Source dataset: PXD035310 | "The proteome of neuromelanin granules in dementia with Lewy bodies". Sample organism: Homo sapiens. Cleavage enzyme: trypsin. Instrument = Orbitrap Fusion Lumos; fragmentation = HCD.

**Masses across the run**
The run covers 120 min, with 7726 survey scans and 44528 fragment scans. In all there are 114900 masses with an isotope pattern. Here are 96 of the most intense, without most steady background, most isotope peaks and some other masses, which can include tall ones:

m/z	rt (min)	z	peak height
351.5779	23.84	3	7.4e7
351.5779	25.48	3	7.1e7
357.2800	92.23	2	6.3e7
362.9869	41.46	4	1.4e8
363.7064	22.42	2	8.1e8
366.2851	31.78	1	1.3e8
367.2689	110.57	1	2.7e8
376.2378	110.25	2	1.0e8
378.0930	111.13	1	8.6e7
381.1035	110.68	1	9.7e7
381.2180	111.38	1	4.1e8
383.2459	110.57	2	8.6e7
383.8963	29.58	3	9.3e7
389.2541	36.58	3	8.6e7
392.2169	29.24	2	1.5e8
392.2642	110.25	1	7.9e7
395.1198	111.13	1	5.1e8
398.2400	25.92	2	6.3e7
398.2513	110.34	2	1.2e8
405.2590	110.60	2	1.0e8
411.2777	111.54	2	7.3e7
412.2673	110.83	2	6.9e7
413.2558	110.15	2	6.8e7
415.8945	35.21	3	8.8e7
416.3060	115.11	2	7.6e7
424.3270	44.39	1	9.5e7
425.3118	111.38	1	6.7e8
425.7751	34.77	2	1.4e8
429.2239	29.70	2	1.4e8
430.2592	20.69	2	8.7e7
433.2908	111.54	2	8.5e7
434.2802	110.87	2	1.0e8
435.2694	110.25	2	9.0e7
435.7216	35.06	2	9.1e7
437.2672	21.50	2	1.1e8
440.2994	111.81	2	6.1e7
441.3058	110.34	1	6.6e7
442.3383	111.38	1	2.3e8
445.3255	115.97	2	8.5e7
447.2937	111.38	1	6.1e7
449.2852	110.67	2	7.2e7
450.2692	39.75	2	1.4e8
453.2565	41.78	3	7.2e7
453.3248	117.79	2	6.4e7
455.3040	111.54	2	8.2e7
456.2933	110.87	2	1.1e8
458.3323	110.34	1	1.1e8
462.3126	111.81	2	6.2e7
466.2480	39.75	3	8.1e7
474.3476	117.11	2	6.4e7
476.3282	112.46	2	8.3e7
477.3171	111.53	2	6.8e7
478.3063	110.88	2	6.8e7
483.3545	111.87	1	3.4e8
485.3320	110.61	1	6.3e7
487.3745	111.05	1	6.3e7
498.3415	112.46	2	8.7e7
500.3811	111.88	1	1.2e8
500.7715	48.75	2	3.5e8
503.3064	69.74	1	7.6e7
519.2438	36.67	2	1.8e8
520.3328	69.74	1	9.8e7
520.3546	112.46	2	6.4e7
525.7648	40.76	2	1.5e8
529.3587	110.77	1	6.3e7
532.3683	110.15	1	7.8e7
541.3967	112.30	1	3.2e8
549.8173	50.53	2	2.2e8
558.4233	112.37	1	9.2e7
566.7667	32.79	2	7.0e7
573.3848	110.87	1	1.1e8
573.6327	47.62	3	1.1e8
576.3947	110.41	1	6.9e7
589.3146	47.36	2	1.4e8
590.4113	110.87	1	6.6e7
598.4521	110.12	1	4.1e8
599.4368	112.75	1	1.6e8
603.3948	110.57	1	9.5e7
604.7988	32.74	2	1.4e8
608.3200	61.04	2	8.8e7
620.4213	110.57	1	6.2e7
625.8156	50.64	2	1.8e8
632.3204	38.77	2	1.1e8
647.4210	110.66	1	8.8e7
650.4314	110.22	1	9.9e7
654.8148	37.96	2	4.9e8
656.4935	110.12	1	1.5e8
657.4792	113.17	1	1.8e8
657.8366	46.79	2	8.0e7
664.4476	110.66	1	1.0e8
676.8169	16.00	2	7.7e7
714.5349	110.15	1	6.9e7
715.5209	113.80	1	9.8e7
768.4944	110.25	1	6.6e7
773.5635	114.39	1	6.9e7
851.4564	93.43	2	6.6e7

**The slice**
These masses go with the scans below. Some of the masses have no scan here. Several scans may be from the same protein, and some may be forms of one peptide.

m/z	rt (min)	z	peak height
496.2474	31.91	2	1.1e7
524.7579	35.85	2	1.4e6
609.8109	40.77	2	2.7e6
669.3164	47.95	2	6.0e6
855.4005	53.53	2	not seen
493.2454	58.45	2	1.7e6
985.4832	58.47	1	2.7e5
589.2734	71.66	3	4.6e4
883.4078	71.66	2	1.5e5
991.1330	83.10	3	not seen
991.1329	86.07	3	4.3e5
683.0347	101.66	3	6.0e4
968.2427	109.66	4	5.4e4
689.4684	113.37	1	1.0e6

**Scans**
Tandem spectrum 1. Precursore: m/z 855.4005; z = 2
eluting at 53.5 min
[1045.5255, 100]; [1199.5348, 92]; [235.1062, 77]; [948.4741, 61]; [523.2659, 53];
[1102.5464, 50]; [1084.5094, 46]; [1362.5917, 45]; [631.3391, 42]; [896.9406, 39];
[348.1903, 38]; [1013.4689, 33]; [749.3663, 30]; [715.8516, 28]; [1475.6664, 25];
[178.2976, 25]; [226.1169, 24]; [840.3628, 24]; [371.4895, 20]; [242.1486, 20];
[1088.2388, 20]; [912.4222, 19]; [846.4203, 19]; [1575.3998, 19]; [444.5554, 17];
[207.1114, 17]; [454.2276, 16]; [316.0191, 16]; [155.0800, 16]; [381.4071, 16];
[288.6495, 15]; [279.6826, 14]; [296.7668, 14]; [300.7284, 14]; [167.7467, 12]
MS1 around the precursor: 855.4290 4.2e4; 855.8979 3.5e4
Shortlist: {"YALYDATYETK[Formyl]ESK": "about even, 45%", "YALYDATYETKESK[Formyl]": "about even, 40%"}
Same sequence; the site is what is uncertain.
Peaks accounted for (first sequence):
- a2, 207.1114
- b2, 235.1062
- b3, 348.1903
- y6, 749.3663
- y7, 912.4222
- y8, 1013.4689
- y9, 1084.5094
- y10, 1199.5348
- y11, 1362.5917
- y12, 1475.6664

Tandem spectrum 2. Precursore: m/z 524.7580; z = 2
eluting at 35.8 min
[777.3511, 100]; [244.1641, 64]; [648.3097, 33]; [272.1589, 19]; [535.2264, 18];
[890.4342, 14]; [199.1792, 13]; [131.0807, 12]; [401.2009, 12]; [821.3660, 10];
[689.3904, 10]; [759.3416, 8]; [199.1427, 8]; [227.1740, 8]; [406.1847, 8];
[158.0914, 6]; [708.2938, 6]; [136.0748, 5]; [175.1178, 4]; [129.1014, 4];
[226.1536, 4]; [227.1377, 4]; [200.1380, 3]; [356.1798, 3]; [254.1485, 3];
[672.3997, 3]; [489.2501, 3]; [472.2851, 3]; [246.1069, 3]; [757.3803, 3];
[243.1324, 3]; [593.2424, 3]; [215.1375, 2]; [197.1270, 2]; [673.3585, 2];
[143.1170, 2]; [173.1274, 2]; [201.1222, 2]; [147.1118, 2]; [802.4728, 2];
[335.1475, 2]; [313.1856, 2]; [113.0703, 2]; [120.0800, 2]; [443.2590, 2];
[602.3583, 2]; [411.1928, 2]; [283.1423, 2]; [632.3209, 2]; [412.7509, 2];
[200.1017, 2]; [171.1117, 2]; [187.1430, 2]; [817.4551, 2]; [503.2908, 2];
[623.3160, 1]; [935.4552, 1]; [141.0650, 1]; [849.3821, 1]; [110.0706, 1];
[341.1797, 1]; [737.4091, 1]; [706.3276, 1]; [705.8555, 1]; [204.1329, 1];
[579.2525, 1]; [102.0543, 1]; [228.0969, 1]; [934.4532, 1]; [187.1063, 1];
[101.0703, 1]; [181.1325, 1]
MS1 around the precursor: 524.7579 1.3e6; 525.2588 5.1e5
Shortlist: {"[Carbamidomethyl]-TLEIEAC[Carbamidomethyl]R": "more likely than not, 80%"}
Peaks accounted for:
- E immonium, 102.0543
- a1, 131.0807
- y1-NH3, 158.0914
- y1, 175.1178
- internal LE-CO, 215.1375
- internal LE, 243.1324
- a2, 244.1641
- b2-H2O, 254.1485
- b2, 272.1589
- y2, 335.1475
- b3, 401.2009
- y3, 406.1847
- y4, 535.2264
- y5, 648.3097
- y6-H2O, 759.3416
- y6, 777.3511
- y7, 890.4342

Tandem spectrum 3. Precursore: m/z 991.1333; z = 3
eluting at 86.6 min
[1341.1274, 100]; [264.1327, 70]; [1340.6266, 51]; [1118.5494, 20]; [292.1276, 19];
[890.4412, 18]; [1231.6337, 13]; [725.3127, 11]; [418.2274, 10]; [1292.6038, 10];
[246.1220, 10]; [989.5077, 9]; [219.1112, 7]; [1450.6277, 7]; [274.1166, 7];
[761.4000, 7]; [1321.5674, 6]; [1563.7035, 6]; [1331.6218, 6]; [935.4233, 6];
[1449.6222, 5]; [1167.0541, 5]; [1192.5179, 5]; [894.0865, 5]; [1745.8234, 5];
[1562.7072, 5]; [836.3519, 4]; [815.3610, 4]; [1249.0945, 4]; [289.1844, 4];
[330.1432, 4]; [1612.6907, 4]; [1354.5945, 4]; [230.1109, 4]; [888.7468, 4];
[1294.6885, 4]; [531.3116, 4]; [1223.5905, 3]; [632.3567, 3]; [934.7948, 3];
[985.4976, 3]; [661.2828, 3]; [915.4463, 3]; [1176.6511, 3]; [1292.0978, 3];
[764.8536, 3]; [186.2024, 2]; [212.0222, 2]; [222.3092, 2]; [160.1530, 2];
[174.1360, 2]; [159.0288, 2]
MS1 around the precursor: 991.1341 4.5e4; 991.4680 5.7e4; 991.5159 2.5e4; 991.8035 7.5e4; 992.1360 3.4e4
Shortlist: {"[Carbamidomethyl]-SFPSYYTSHVQEEQIEVEETIEAAK": "more likely than not, 65%"}
Peaks accounted for:
- a2, 264.1327
- b2-H2O, 274.1166
- y3, 289.1844
- b2, 292.1276
- y4, 418.2274
- y5, 531.3116
- y6, 632.3567
- y7, 761.4000
- y8, 890.4412
- y23^3+, 894.0865
- y9, 989.5077
- y10, 1118.5494
- y20^2+, 1167.0541
- y11, 1231.6337
- y22^2+, 1292.0978
- y23-H2O^2+, 1331.6218
- y23^2+, 1340.6266
- y23^2+ 13C, 1341.1274
- b11, 1354.5945
- b13, 1612.6907
- y15, 1745.8234

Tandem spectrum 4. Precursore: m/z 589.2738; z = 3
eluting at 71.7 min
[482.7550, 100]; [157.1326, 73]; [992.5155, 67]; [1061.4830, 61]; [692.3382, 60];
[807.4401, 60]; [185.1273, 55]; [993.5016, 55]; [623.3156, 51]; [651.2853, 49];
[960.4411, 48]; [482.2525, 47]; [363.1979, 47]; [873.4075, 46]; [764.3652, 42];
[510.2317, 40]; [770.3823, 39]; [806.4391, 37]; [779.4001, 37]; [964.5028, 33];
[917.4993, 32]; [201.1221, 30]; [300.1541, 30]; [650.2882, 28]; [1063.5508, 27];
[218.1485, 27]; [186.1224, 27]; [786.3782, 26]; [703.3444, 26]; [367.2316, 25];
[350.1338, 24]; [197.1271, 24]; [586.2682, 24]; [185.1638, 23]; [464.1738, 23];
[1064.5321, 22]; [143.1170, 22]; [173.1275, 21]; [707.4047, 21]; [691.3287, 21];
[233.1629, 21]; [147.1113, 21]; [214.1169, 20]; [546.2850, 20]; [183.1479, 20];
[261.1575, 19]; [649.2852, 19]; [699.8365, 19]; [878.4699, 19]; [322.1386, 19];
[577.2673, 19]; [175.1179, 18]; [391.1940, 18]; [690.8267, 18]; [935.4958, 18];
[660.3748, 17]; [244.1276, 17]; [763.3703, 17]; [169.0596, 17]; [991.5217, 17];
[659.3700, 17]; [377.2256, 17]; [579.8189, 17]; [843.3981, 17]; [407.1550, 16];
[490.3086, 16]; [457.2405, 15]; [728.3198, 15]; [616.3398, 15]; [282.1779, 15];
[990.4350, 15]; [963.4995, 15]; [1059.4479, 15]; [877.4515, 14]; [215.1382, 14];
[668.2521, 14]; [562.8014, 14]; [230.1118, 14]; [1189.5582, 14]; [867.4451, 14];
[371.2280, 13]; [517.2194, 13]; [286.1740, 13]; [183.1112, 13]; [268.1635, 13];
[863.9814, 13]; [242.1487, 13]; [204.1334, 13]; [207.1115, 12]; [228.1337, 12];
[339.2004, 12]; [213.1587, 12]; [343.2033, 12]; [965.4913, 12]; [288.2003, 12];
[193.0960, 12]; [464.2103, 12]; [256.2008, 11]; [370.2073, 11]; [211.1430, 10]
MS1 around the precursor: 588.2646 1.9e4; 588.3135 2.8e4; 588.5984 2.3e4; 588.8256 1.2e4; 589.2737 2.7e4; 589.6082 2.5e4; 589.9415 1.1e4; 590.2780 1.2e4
Shortlist: {"[Formyl]-SAYGGLQTSSYLM[Oxidation]STR": "highly likely, 85%"}
Peaks accounted for:
- b2-H2O, 169.0596
- y1, 175.1179
- internal GGL, 228.1337
- a3, 322.1386
- b3, 350.1338
- y3, 363.1979
- internal YGGL, 391.1940
- b4, 407.1550
- b5, 464.1738
- y4, 510.2317
- y10-H2O^2+, 586.2682
- y5, 623.3156
- y13-H2O^2+, 699.8365
- y6, 786.3782
- y7, 873.4075
- y8, 960.4411
- y9, 1061.4830
- y10, 1189.5582

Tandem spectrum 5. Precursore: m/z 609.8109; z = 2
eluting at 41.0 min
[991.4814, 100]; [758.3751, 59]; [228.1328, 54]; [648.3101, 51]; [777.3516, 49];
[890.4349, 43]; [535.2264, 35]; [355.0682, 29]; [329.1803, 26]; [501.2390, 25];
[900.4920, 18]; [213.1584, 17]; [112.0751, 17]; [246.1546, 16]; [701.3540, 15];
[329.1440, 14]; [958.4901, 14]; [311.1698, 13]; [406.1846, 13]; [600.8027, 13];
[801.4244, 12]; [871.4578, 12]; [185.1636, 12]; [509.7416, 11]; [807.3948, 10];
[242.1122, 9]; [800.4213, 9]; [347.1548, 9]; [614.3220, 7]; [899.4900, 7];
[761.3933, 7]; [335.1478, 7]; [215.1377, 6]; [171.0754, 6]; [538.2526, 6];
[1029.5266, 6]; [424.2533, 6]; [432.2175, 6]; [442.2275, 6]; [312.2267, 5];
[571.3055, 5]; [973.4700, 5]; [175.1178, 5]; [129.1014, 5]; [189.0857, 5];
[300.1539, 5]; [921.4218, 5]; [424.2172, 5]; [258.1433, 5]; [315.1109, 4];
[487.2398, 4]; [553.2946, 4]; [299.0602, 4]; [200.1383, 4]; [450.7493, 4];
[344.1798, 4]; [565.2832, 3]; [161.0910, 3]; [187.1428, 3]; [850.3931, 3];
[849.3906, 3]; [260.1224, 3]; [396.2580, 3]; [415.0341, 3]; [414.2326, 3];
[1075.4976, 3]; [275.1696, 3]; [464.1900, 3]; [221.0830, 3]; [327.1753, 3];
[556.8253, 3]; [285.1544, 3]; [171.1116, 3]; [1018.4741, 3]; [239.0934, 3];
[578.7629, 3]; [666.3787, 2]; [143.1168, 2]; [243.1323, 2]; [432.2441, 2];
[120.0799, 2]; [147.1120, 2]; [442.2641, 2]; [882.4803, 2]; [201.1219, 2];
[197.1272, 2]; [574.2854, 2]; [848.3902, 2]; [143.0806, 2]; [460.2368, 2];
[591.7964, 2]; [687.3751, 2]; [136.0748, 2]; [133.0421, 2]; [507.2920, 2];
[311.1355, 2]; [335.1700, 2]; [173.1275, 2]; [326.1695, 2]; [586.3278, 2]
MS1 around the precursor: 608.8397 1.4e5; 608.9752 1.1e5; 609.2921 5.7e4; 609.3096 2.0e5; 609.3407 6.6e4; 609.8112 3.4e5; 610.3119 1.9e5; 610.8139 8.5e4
Shortlist: {"AK[Formyl]TLEIEAC[Carbamidomethyl]R": "highly likely, 90%"}
Peaks accounted for:
- C(cam) immonium, 133.0421
- y1, 175.1178
- internal TL-CO, 187.1428
- internal TL-H2O, 197.1272
- a2, 200.1383
- internal TL, 215.1377
- b2, 228.1328
- internal LE, 243.1323
- internal K[Formyl]T, 258.1433
- b3-H2O, 311.1698
- internal TLE-H2O, 326.1695
- b3, 329.1803
- y2, 335.1478
- internal TLE, 344.1798
- y3, 406.1846
- b4-H2O, 424.2533
- b4, 442.2641
- y8-H2O^2+, 487.2398
- y4, 535.2264
- b5-H2O, 553.2946
- y9-H2O^2+, 565.2832
- b5, 571.3055
- y9^2+, 574.2854
- precursor-H2O^2+, 600.8027
- y5, 648.3101
- b6-H2O, 666.3787
- y6, 777.3516
- y7, 890.4349
- y8-H2O, 973.4700
- y8, 991.4814

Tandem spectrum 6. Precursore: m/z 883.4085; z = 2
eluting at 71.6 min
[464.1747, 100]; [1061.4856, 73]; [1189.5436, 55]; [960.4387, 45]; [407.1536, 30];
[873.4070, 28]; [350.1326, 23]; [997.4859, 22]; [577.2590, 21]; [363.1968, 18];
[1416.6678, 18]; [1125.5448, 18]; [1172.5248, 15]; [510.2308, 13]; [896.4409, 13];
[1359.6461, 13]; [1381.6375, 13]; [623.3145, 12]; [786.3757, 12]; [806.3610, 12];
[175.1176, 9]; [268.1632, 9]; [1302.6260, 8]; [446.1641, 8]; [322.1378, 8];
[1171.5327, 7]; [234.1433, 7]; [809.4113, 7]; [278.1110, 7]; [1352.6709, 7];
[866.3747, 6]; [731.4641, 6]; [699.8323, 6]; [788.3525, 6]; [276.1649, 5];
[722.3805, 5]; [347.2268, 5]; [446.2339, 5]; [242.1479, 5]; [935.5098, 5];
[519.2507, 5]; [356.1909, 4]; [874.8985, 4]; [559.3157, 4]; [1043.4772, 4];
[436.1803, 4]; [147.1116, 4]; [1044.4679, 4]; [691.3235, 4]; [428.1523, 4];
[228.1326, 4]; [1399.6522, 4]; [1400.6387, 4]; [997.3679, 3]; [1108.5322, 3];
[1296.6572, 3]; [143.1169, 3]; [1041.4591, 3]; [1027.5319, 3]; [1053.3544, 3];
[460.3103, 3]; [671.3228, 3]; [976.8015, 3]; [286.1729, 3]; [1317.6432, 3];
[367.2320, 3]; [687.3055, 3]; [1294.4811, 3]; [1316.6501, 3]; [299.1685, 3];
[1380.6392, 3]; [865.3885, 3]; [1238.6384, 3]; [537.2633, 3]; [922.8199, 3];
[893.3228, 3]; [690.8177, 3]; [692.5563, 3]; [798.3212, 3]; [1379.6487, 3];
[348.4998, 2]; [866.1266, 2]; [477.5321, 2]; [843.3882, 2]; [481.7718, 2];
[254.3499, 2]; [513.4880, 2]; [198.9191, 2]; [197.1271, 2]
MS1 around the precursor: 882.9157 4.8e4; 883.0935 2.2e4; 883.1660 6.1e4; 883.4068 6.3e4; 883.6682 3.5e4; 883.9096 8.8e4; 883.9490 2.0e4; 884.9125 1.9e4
The same neutral mass as scan 4, in a different charge state and at about the same time. The peaks in common include scan 4's y3, y4, y5, y6, y7, y8, y9 and y10.
Shortlist: {"[Formyl]-SAYGGLQTSSYLM[Oxidation]STR": "highly likely, 90%"}
Peaks accounted for:
- y1, 175.1176
- internal GGL, 228.1326
- internal LQ, 242.1479
- y2, 276.1649
- internal YGG, 278.1110
- internal GLQ, 299.1685
- a3, 322.1378
- b3, 350.1326
- internal GGLQ, 356.1909
- y3, 363.1968
- b4, 407.1536
- a5, 436.1803
- b5-H2O, 446.1641
- y4-CH4SO, 446.2339
- b5, 464.1747
- y4, 510.2308
- y5-CH4SO, 559.3157
- b6, 577.2590
- y5, 623.3145
- y12-H2O^2+, 671.3228
- b7-H2O, 687.3055
- y13-H2O^2+, 699.8323
- y6-CH4SO, 722.3805
- y6, 786.3757
- b8-H2O, 788.3525
- b8, 806.3610
- y7-CH4SO, 809.4113
- y7, 873.4070
- y8-CH4SO, 896.4409
- y8, 960.4387
- y9-CH4SO, 997.4859
- y9-H2O, 1043.4772
- y9-NH3, 1044.4679
- y9, 1061.4856
- y10-CH4SO, 1125.5448
- y10-H2O, 1171.5327
- y10-NH3, 1172.5248
- y10, 1189.5436
- y11, 1302.6260
- y13-CH4SO, 1352.6709
- y12, 1359.6461
- y13-NH3, 1399.6522
- y13, 1416.6678

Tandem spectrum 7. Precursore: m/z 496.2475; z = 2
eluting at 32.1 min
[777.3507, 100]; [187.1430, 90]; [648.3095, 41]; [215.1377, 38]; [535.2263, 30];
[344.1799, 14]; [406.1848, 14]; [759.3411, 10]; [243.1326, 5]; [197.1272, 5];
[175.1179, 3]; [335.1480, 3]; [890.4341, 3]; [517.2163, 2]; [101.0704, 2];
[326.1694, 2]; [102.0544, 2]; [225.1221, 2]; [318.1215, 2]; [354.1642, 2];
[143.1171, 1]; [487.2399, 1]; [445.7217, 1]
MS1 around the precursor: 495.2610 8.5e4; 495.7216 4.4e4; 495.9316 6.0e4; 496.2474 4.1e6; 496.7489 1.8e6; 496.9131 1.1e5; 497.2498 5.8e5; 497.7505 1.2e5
Relative to scan 5, this peptide measures about 227.13 Da lighter. Recurring here: that scan's y1, y2, y3, y4, y5, y6 and y7. Moved by the same mass: that scan's b4 to 215.1377 (b2 here), b5 to 344.1799 (b3 here).
Shortlist: {"TLEIEAC[Carbamidomethyl]R": "almost certain, 99%"}
Peaks accounted for:
- E immonium, 102.0544
- y1, 175.1179
- a2, 187.1430
- b2-H2O, 197.1272
- b2, 215.1377
- internal LE-H2O, 225.1221
- internal LE, 243.1326
- y2-NH3, 318.1215
- b3-H2O, 326.1694
- y2, 335.1480
- b3, 344.1799
- y3, 406.1848
- y7^2+, 445.7217
- precursor-H2O^2+, 487.2399
- y4-H2O, 517.2163
- y4, 535.2263
- y5, 648.3095
- y6-H2O, 759.3411
- y6, 777.3507
- y7, 890.4341

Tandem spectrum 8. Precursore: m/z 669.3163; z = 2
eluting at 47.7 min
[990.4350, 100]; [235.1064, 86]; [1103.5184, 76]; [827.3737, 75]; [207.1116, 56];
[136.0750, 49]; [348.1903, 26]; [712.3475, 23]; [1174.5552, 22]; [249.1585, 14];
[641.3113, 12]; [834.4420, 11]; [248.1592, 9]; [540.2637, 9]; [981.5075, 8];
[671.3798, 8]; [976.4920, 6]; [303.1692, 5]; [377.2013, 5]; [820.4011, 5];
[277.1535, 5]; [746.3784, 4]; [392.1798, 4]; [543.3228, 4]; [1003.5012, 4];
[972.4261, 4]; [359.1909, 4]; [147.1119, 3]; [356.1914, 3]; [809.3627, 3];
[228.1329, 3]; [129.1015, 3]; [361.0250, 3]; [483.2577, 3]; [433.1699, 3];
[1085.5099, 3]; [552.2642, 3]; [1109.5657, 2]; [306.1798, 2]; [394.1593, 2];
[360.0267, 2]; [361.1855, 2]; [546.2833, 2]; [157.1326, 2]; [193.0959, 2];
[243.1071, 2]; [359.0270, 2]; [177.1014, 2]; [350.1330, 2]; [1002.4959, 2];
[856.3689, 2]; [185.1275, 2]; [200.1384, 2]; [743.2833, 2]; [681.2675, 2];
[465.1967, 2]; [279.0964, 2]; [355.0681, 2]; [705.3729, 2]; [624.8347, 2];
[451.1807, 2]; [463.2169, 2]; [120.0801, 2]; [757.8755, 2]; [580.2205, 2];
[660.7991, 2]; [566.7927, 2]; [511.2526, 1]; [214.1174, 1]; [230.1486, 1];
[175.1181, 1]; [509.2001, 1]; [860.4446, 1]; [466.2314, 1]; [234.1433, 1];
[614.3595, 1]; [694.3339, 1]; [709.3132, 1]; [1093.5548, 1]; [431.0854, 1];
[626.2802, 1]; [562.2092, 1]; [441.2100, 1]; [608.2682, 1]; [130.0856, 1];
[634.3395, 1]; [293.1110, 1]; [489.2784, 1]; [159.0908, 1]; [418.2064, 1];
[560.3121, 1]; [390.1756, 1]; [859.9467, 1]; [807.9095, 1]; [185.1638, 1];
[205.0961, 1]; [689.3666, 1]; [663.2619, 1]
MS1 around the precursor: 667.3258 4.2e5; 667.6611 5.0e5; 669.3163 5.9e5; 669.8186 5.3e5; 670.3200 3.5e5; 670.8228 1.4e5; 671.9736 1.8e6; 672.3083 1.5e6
Shortlist: {"YALYDATYETK": "almost certain, 99%"}
Peaks accounted for:
- y1-H2O, 129.1015
- y1-NH3, 130.0856
- Y immonium, 136.0750
- y1, 147.1119
- internal AL-CO, 157.1326
- internal AL, 185.1275
- a2, 207.1116
- y2-H2O, 230.1486
- b2, 235.1064
- y2, 248.1592
- internal LY-CO, 249.1585
- internal LY, 277.1535
- internal YD, 279.0964
- internal YE, 293.1110
- b3, 348.1903
- internal YDA, 350.1330
- y3-H2O, 359.1909
- y3, 377.2013
- internal LYD, 392.1798
- internal TYE, 394.1593
- internal YDAT, 451.1807
- internal ALYD, 463.2169
- internal ATYE, 465.1967
- a4, 483.2577
- b4, 511.2526
- y4, 540.2637
- y9^2+, 552.2642
- b5-H2O, 608.2682
- b5, 626.2802
- y5, 641.3113
- precursor-NH3^2+, 660.7991
- y6-H2O, 694.3339
- y6, 712.3475
- y7-H2O, 809.3627
- y7, 827.3737
- y8-H2O, 972.4261
- y8, 990.4350
- y9-H2O, 1085.5099
- y9, 1103.5184
- y10, 1174.5552

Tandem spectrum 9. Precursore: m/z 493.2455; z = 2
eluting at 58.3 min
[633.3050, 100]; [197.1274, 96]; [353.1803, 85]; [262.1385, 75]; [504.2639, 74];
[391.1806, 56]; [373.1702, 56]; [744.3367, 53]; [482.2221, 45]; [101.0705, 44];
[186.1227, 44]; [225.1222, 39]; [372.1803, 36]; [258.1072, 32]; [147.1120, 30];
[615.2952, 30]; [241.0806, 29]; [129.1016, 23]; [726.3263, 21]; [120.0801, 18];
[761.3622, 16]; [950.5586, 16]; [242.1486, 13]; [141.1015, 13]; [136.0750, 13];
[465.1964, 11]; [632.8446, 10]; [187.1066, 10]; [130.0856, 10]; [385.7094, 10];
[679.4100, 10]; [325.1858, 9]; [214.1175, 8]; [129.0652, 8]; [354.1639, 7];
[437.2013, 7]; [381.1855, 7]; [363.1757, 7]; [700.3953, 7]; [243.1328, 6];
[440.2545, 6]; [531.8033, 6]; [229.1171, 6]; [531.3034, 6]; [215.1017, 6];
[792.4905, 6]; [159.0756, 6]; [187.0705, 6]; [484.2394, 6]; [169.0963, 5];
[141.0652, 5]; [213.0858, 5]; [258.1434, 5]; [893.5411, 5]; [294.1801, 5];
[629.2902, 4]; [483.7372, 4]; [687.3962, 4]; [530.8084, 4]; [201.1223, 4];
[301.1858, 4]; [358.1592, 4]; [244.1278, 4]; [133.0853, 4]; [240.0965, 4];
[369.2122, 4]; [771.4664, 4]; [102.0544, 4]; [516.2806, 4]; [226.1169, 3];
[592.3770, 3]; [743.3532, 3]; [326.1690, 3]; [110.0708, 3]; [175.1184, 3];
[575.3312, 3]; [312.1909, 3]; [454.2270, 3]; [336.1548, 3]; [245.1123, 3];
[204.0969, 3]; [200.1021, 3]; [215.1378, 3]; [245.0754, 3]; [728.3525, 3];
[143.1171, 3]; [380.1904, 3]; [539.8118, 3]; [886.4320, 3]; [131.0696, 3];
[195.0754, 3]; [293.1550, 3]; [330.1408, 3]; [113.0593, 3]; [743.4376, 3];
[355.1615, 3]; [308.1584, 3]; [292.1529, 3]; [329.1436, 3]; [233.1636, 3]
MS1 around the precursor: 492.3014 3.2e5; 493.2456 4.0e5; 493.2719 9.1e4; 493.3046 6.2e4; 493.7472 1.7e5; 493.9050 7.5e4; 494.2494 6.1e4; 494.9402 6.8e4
Shortlist: {"[Gln->pyro-Glu]-QLQELEDK": "almost certain, 99%"}
Peaks accounted for:
- Q immonium, 101.0705
- E immonium, 102.0544
- y1-H2O, 129.1016
- y1-NH3, 130.0856
- y1, 147.1120
- a2, 197.1274
- internal EL-CO, 215.1378
- b2, 225.1222
- internal QE-H2O, 240.0965
- internal LQ, 242.1486
- internal EL, 243.1328
- y2-H2O, 244.1278
- internal ED, 245.0754
- y2-NH3, 245.1123
- internal QE, 258.1072
- y2, 262.1385
- a3, 325.1858
- b3-NH3, 336.1548
- b3, 353.1803
- internal LED, 358.1592
- y6-H2O^2+, 372.1803
- y3-H2O, 373.1702
- y6^2+, 381.1855
- y3, 391.1806
- a4, 454.2270
- b4-NH3, 465.1964
- b4, 482.2221
- precursor-H2O^2+, 484.2394
- y4, 504.2639
- y5-H2O, 615.2952
- y5, 633.3050
- y6-H2O, 743.3532
- y6-NH3, 744.3367
- y6, 761.3622

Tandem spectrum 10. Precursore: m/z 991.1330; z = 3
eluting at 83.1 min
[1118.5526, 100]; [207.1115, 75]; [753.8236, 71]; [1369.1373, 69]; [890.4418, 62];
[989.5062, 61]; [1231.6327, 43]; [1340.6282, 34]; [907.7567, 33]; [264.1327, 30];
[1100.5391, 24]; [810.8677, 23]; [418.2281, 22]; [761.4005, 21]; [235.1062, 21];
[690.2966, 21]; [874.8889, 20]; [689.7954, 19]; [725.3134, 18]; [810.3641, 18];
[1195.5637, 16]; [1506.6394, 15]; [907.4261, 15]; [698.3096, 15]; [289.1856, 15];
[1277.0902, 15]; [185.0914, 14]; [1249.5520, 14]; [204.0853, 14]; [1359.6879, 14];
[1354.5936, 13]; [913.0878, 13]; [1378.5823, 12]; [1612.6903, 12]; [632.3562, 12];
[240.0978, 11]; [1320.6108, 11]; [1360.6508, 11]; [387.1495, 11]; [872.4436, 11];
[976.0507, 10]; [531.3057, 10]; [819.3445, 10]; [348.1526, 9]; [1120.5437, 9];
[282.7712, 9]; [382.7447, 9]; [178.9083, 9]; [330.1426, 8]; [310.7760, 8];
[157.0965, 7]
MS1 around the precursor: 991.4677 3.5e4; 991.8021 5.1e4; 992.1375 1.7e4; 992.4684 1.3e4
Shortlist: {"SFPSYYTSH[Carbamidomethyl]VQEEQIEVEETIEAAK": "more likely than not, 65%"}
Peaks accounted for:
- internal PS-CO, 157.0965
- internal PS, 185.0914
- a2, 207.1115
- b2, 235.1062
- y3, 289.1856
- internal PSY-H2O, 330.1426
- internal PSY, 348.1526
- internal QEE, 387.1495
- y4, 418.2281
- y5, 531.3057
- y6, 632.3562
- y7, 761.4005
- y8, 890.4418
- y23^3+, 913.0878
- y9, 989.5062
- y10-H2O, 1100.5391
- y10, 1118.5526
- y20^2+, 1195.5637
- y11, 1231.6327
- y21^2+, 1277.0902
- y22^2+, 1320.6108
- b11, 1354.5936
- y12, 1359.6879
- y23^2+, 1369.1373
- b13, 1612.6903

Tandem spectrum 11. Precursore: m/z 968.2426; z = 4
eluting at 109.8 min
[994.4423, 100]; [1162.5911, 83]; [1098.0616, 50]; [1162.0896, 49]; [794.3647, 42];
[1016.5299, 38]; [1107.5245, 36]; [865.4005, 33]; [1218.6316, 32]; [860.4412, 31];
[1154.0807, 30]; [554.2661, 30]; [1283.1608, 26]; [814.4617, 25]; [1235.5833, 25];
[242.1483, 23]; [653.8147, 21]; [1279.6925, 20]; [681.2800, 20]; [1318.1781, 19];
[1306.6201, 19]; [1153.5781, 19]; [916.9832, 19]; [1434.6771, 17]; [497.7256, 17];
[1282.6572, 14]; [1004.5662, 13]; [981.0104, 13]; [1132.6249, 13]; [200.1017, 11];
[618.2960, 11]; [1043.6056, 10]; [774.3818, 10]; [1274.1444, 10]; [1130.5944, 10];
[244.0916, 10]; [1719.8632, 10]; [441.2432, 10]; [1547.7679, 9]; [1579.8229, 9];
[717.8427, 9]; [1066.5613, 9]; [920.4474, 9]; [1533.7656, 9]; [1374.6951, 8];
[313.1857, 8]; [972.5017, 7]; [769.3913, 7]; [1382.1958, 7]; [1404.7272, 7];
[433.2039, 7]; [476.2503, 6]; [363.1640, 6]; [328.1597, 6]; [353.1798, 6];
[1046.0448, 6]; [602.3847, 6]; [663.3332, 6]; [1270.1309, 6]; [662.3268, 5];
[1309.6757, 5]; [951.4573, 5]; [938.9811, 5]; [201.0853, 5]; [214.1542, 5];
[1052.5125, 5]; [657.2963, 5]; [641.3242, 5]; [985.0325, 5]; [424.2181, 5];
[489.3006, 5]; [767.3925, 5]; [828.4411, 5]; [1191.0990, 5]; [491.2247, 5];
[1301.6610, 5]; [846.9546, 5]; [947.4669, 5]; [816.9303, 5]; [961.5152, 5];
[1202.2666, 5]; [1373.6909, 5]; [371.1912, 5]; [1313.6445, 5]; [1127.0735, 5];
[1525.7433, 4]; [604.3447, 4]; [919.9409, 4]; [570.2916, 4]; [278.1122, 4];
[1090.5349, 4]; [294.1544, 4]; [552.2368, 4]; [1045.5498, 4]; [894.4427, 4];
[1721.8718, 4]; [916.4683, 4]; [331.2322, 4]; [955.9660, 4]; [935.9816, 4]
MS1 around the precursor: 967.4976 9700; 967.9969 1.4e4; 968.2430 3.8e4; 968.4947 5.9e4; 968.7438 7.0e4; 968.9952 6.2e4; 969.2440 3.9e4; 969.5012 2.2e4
Shortlist: {"VH[Carbamidomethyl]EEEIAELQAQIQYAQISVEM[Oxidation]DVTKPDLSAALK": "about even, 60%", "[Carbamidomethyl]-VHEEEIAELQAQIQYAQISVEM[Oxidation]DVTKPDLSAALK": "less likely, 5%"}
Same sequence; the site is what is uncertain.
Peaks accounted for (first sequence):
- internal QA, 200.1017
- internal AE, 201.0853
- internal LQ-CO, 214.1542
- internal LQ, 242.1483
- b2, 294.1544
- internal LQA, 313.1857
- internal QAQ, 328.1597
- y3, 331.2322
- internal ELQ-H2O, 353.1798
- internal QYA, 363.1640
- internal ELQ, 371.1912
- b7^2+, 433.2039
- internal LQAQ, 441.2432
- internal IQYA, 476.2503
- y5, 489.3006
- internal QYAQ, 491.2247
- b8^2+, 497.7256
- b4, 552.2368
- b9^2+, 554.2661
- y6, 602.3847
- b10^2+, 618.2960
- b11^2+, 653.8147
- b5, 681.2800
- b12^2+, 717.8427
- y14^2+, 767.3925
- b13^2+, 774.3818
- b6, 794.3647
- y8, 814.4617
- y15^2+, 816.9303
- y16-CH4SO^2+, 828.4411
- y16^2+, 860.4412
- b7, 865.4005
- y17^2+, 916.9832
- b15^2+, 919.9409
- b15^2+ 13C, 920.4474
- y18-NH3^2+, 972.5017
- y18^2+, 981.0104
- b8, 994.4423
- y19^2+, 1016.5299
- y10, 1043.6056
- y20^2+, 1098.0616
- b9, 1107.5245
- y21-NH3^2+, 1153.5781
- y21-NH3^2+ 13C, 1154.0807
- y21^2+, 1162.0896
- y21^2+ 13C, 1162.5911
- y22^2+, 1218.6316
- b10, 1235.5833
- y23-NH3^2+, 1274.1444
- y23^2+, 1282.6572
- y23^2+ 13C, 1283.1608
- b11, 1306.6201
- y24-NH3^2+, 1309.6757
- y24^2+, 1318.1781
- y25-NH3^2+, 1373.6909
- y25^2+, 1382.1958
- y13, 1404.7272
- b12, 1434.6771
- y14, 1533.7656
- b13, 1547.7679
- y16, 1719.8632

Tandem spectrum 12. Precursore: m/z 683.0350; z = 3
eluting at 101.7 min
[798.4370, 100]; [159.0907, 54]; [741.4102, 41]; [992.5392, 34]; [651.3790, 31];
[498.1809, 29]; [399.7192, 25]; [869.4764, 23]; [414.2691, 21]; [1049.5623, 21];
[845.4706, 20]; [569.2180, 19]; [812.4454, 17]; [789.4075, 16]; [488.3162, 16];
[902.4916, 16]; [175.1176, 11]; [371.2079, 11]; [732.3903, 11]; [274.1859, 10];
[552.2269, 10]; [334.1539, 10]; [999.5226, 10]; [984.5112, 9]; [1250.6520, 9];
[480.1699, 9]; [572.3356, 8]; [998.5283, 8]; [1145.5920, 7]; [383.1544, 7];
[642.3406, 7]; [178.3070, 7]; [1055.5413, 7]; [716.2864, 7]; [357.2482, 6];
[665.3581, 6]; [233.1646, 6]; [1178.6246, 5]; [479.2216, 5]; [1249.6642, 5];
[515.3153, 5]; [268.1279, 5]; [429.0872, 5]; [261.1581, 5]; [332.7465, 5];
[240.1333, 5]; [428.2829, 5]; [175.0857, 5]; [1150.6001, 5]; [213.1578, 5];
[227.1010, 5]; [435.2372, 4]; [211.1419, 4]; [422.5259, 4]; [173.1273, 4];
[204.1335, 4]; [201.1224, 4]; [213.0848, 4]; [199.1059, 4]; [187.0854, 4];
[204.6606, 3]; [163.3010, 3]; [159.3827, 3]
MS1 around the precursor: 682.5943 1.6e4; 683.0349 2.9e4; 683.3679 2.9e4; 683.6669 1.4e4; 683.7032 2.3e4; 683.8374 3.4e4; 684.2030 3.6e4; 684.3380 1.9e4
Shortlist: {"[Carbamidomethyl]-KEDLVFIFWAPESAPLK": "less likely, 25%", "KED[Carbamidomethyl]LVFIFWAPESAPLK": "less likely, 25%", "K[Carbamidomethyl]EDLVFIFWAPESAPLK": "less likely, 10%", "KE[Carbamidomethyl]DLVFIFWAPESAPLK": "less likely, 10%"}
Same sequence; the site is what is uncertain.
Peaks accounted for (first sequence):
- W immonium, 159.0907
- y3, 357.2482
- y7^2+, 371.2079
- y4, 428.2829
- y5, 515.3153
- b5, 642.3406
- y7, 741.4102
- b6, 789.4075
- y8, 812.4454
- b7, 902.4916
- y9, 998.5283
- b8, 1049.5623
- y10, 1145.5920

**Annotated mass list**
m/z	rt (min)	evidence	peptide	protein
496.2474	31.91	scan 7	TLEIEAC[Carbamidomethyl]R	NEFL
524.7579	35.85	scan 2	[Carbamidomethyl]-TLEIEAC[Carbamidomethyl]R (uncertain)	NEFL, if the peptide is right
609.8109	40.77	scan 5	AK[Formyl]TLEIEAC[Carbamidomethyl]R	NEFL
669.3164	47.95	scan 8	YALYDATYETK	CFL1 (or a close relative)
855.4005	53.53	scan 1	YALYDATYETK[Formyl]ESK (site uncertain)	CFL1 (or a close relative)
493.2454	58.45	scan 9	[Gln->pyro-Glu]-QLQELEDK	NEFL
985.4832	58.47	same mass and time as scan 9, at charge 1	[Gln->pyro-Glu]-QLQELEDK	NEFL
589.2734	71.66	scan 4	[Formyl]-SAYGGLQTSSYLM[Oxidation]STR	NEFL
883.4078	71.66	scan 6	[Formyl]-SAYGGLQTSSYLM[Oxidation]STR	NEFL
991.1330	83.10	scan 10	SFPSYYTSH[Carbamidomethyl]VQEEQIEVEETIEAAK (uncertain)	NEFL, if the peptide is right
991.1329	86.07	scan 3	[Carbamidomethyl]-SFPSYYTSHVQEEQIEVEETIEAAK (uncertain)	NEFL, if the peptide is right
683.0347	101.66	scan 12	[Carbamidomethyl]-KEDLVFIFWAPESAPLK (only a guess)	CFL1 (or a close relative), if the peptide is right
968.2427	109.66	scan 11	VH[Carbamidomethyl]EEEIAELQAQIQYAQISVEM[Oxidation]DVTKPDLSAALK (uncertain)	NEFL, if the peptide is right
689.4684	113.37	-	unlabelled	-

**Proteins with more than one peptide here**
- Scans 1 and 8: 2 peptides of Cofilin-1 (CFL1, P23528). These scans cover residues 82-95 of its 166 residues. Each could also come from a close relative. Scan 12 may belong here too.
- Scans 4, 5, 6, 7 and 9: 4 peptides of Neurofilament light polypeptide (NEFL, P07196). These scans cover residues 314-323, 332-339 and 422-437 of its 543 residues. Scans 2, 3, 10 and 11 may belong here too.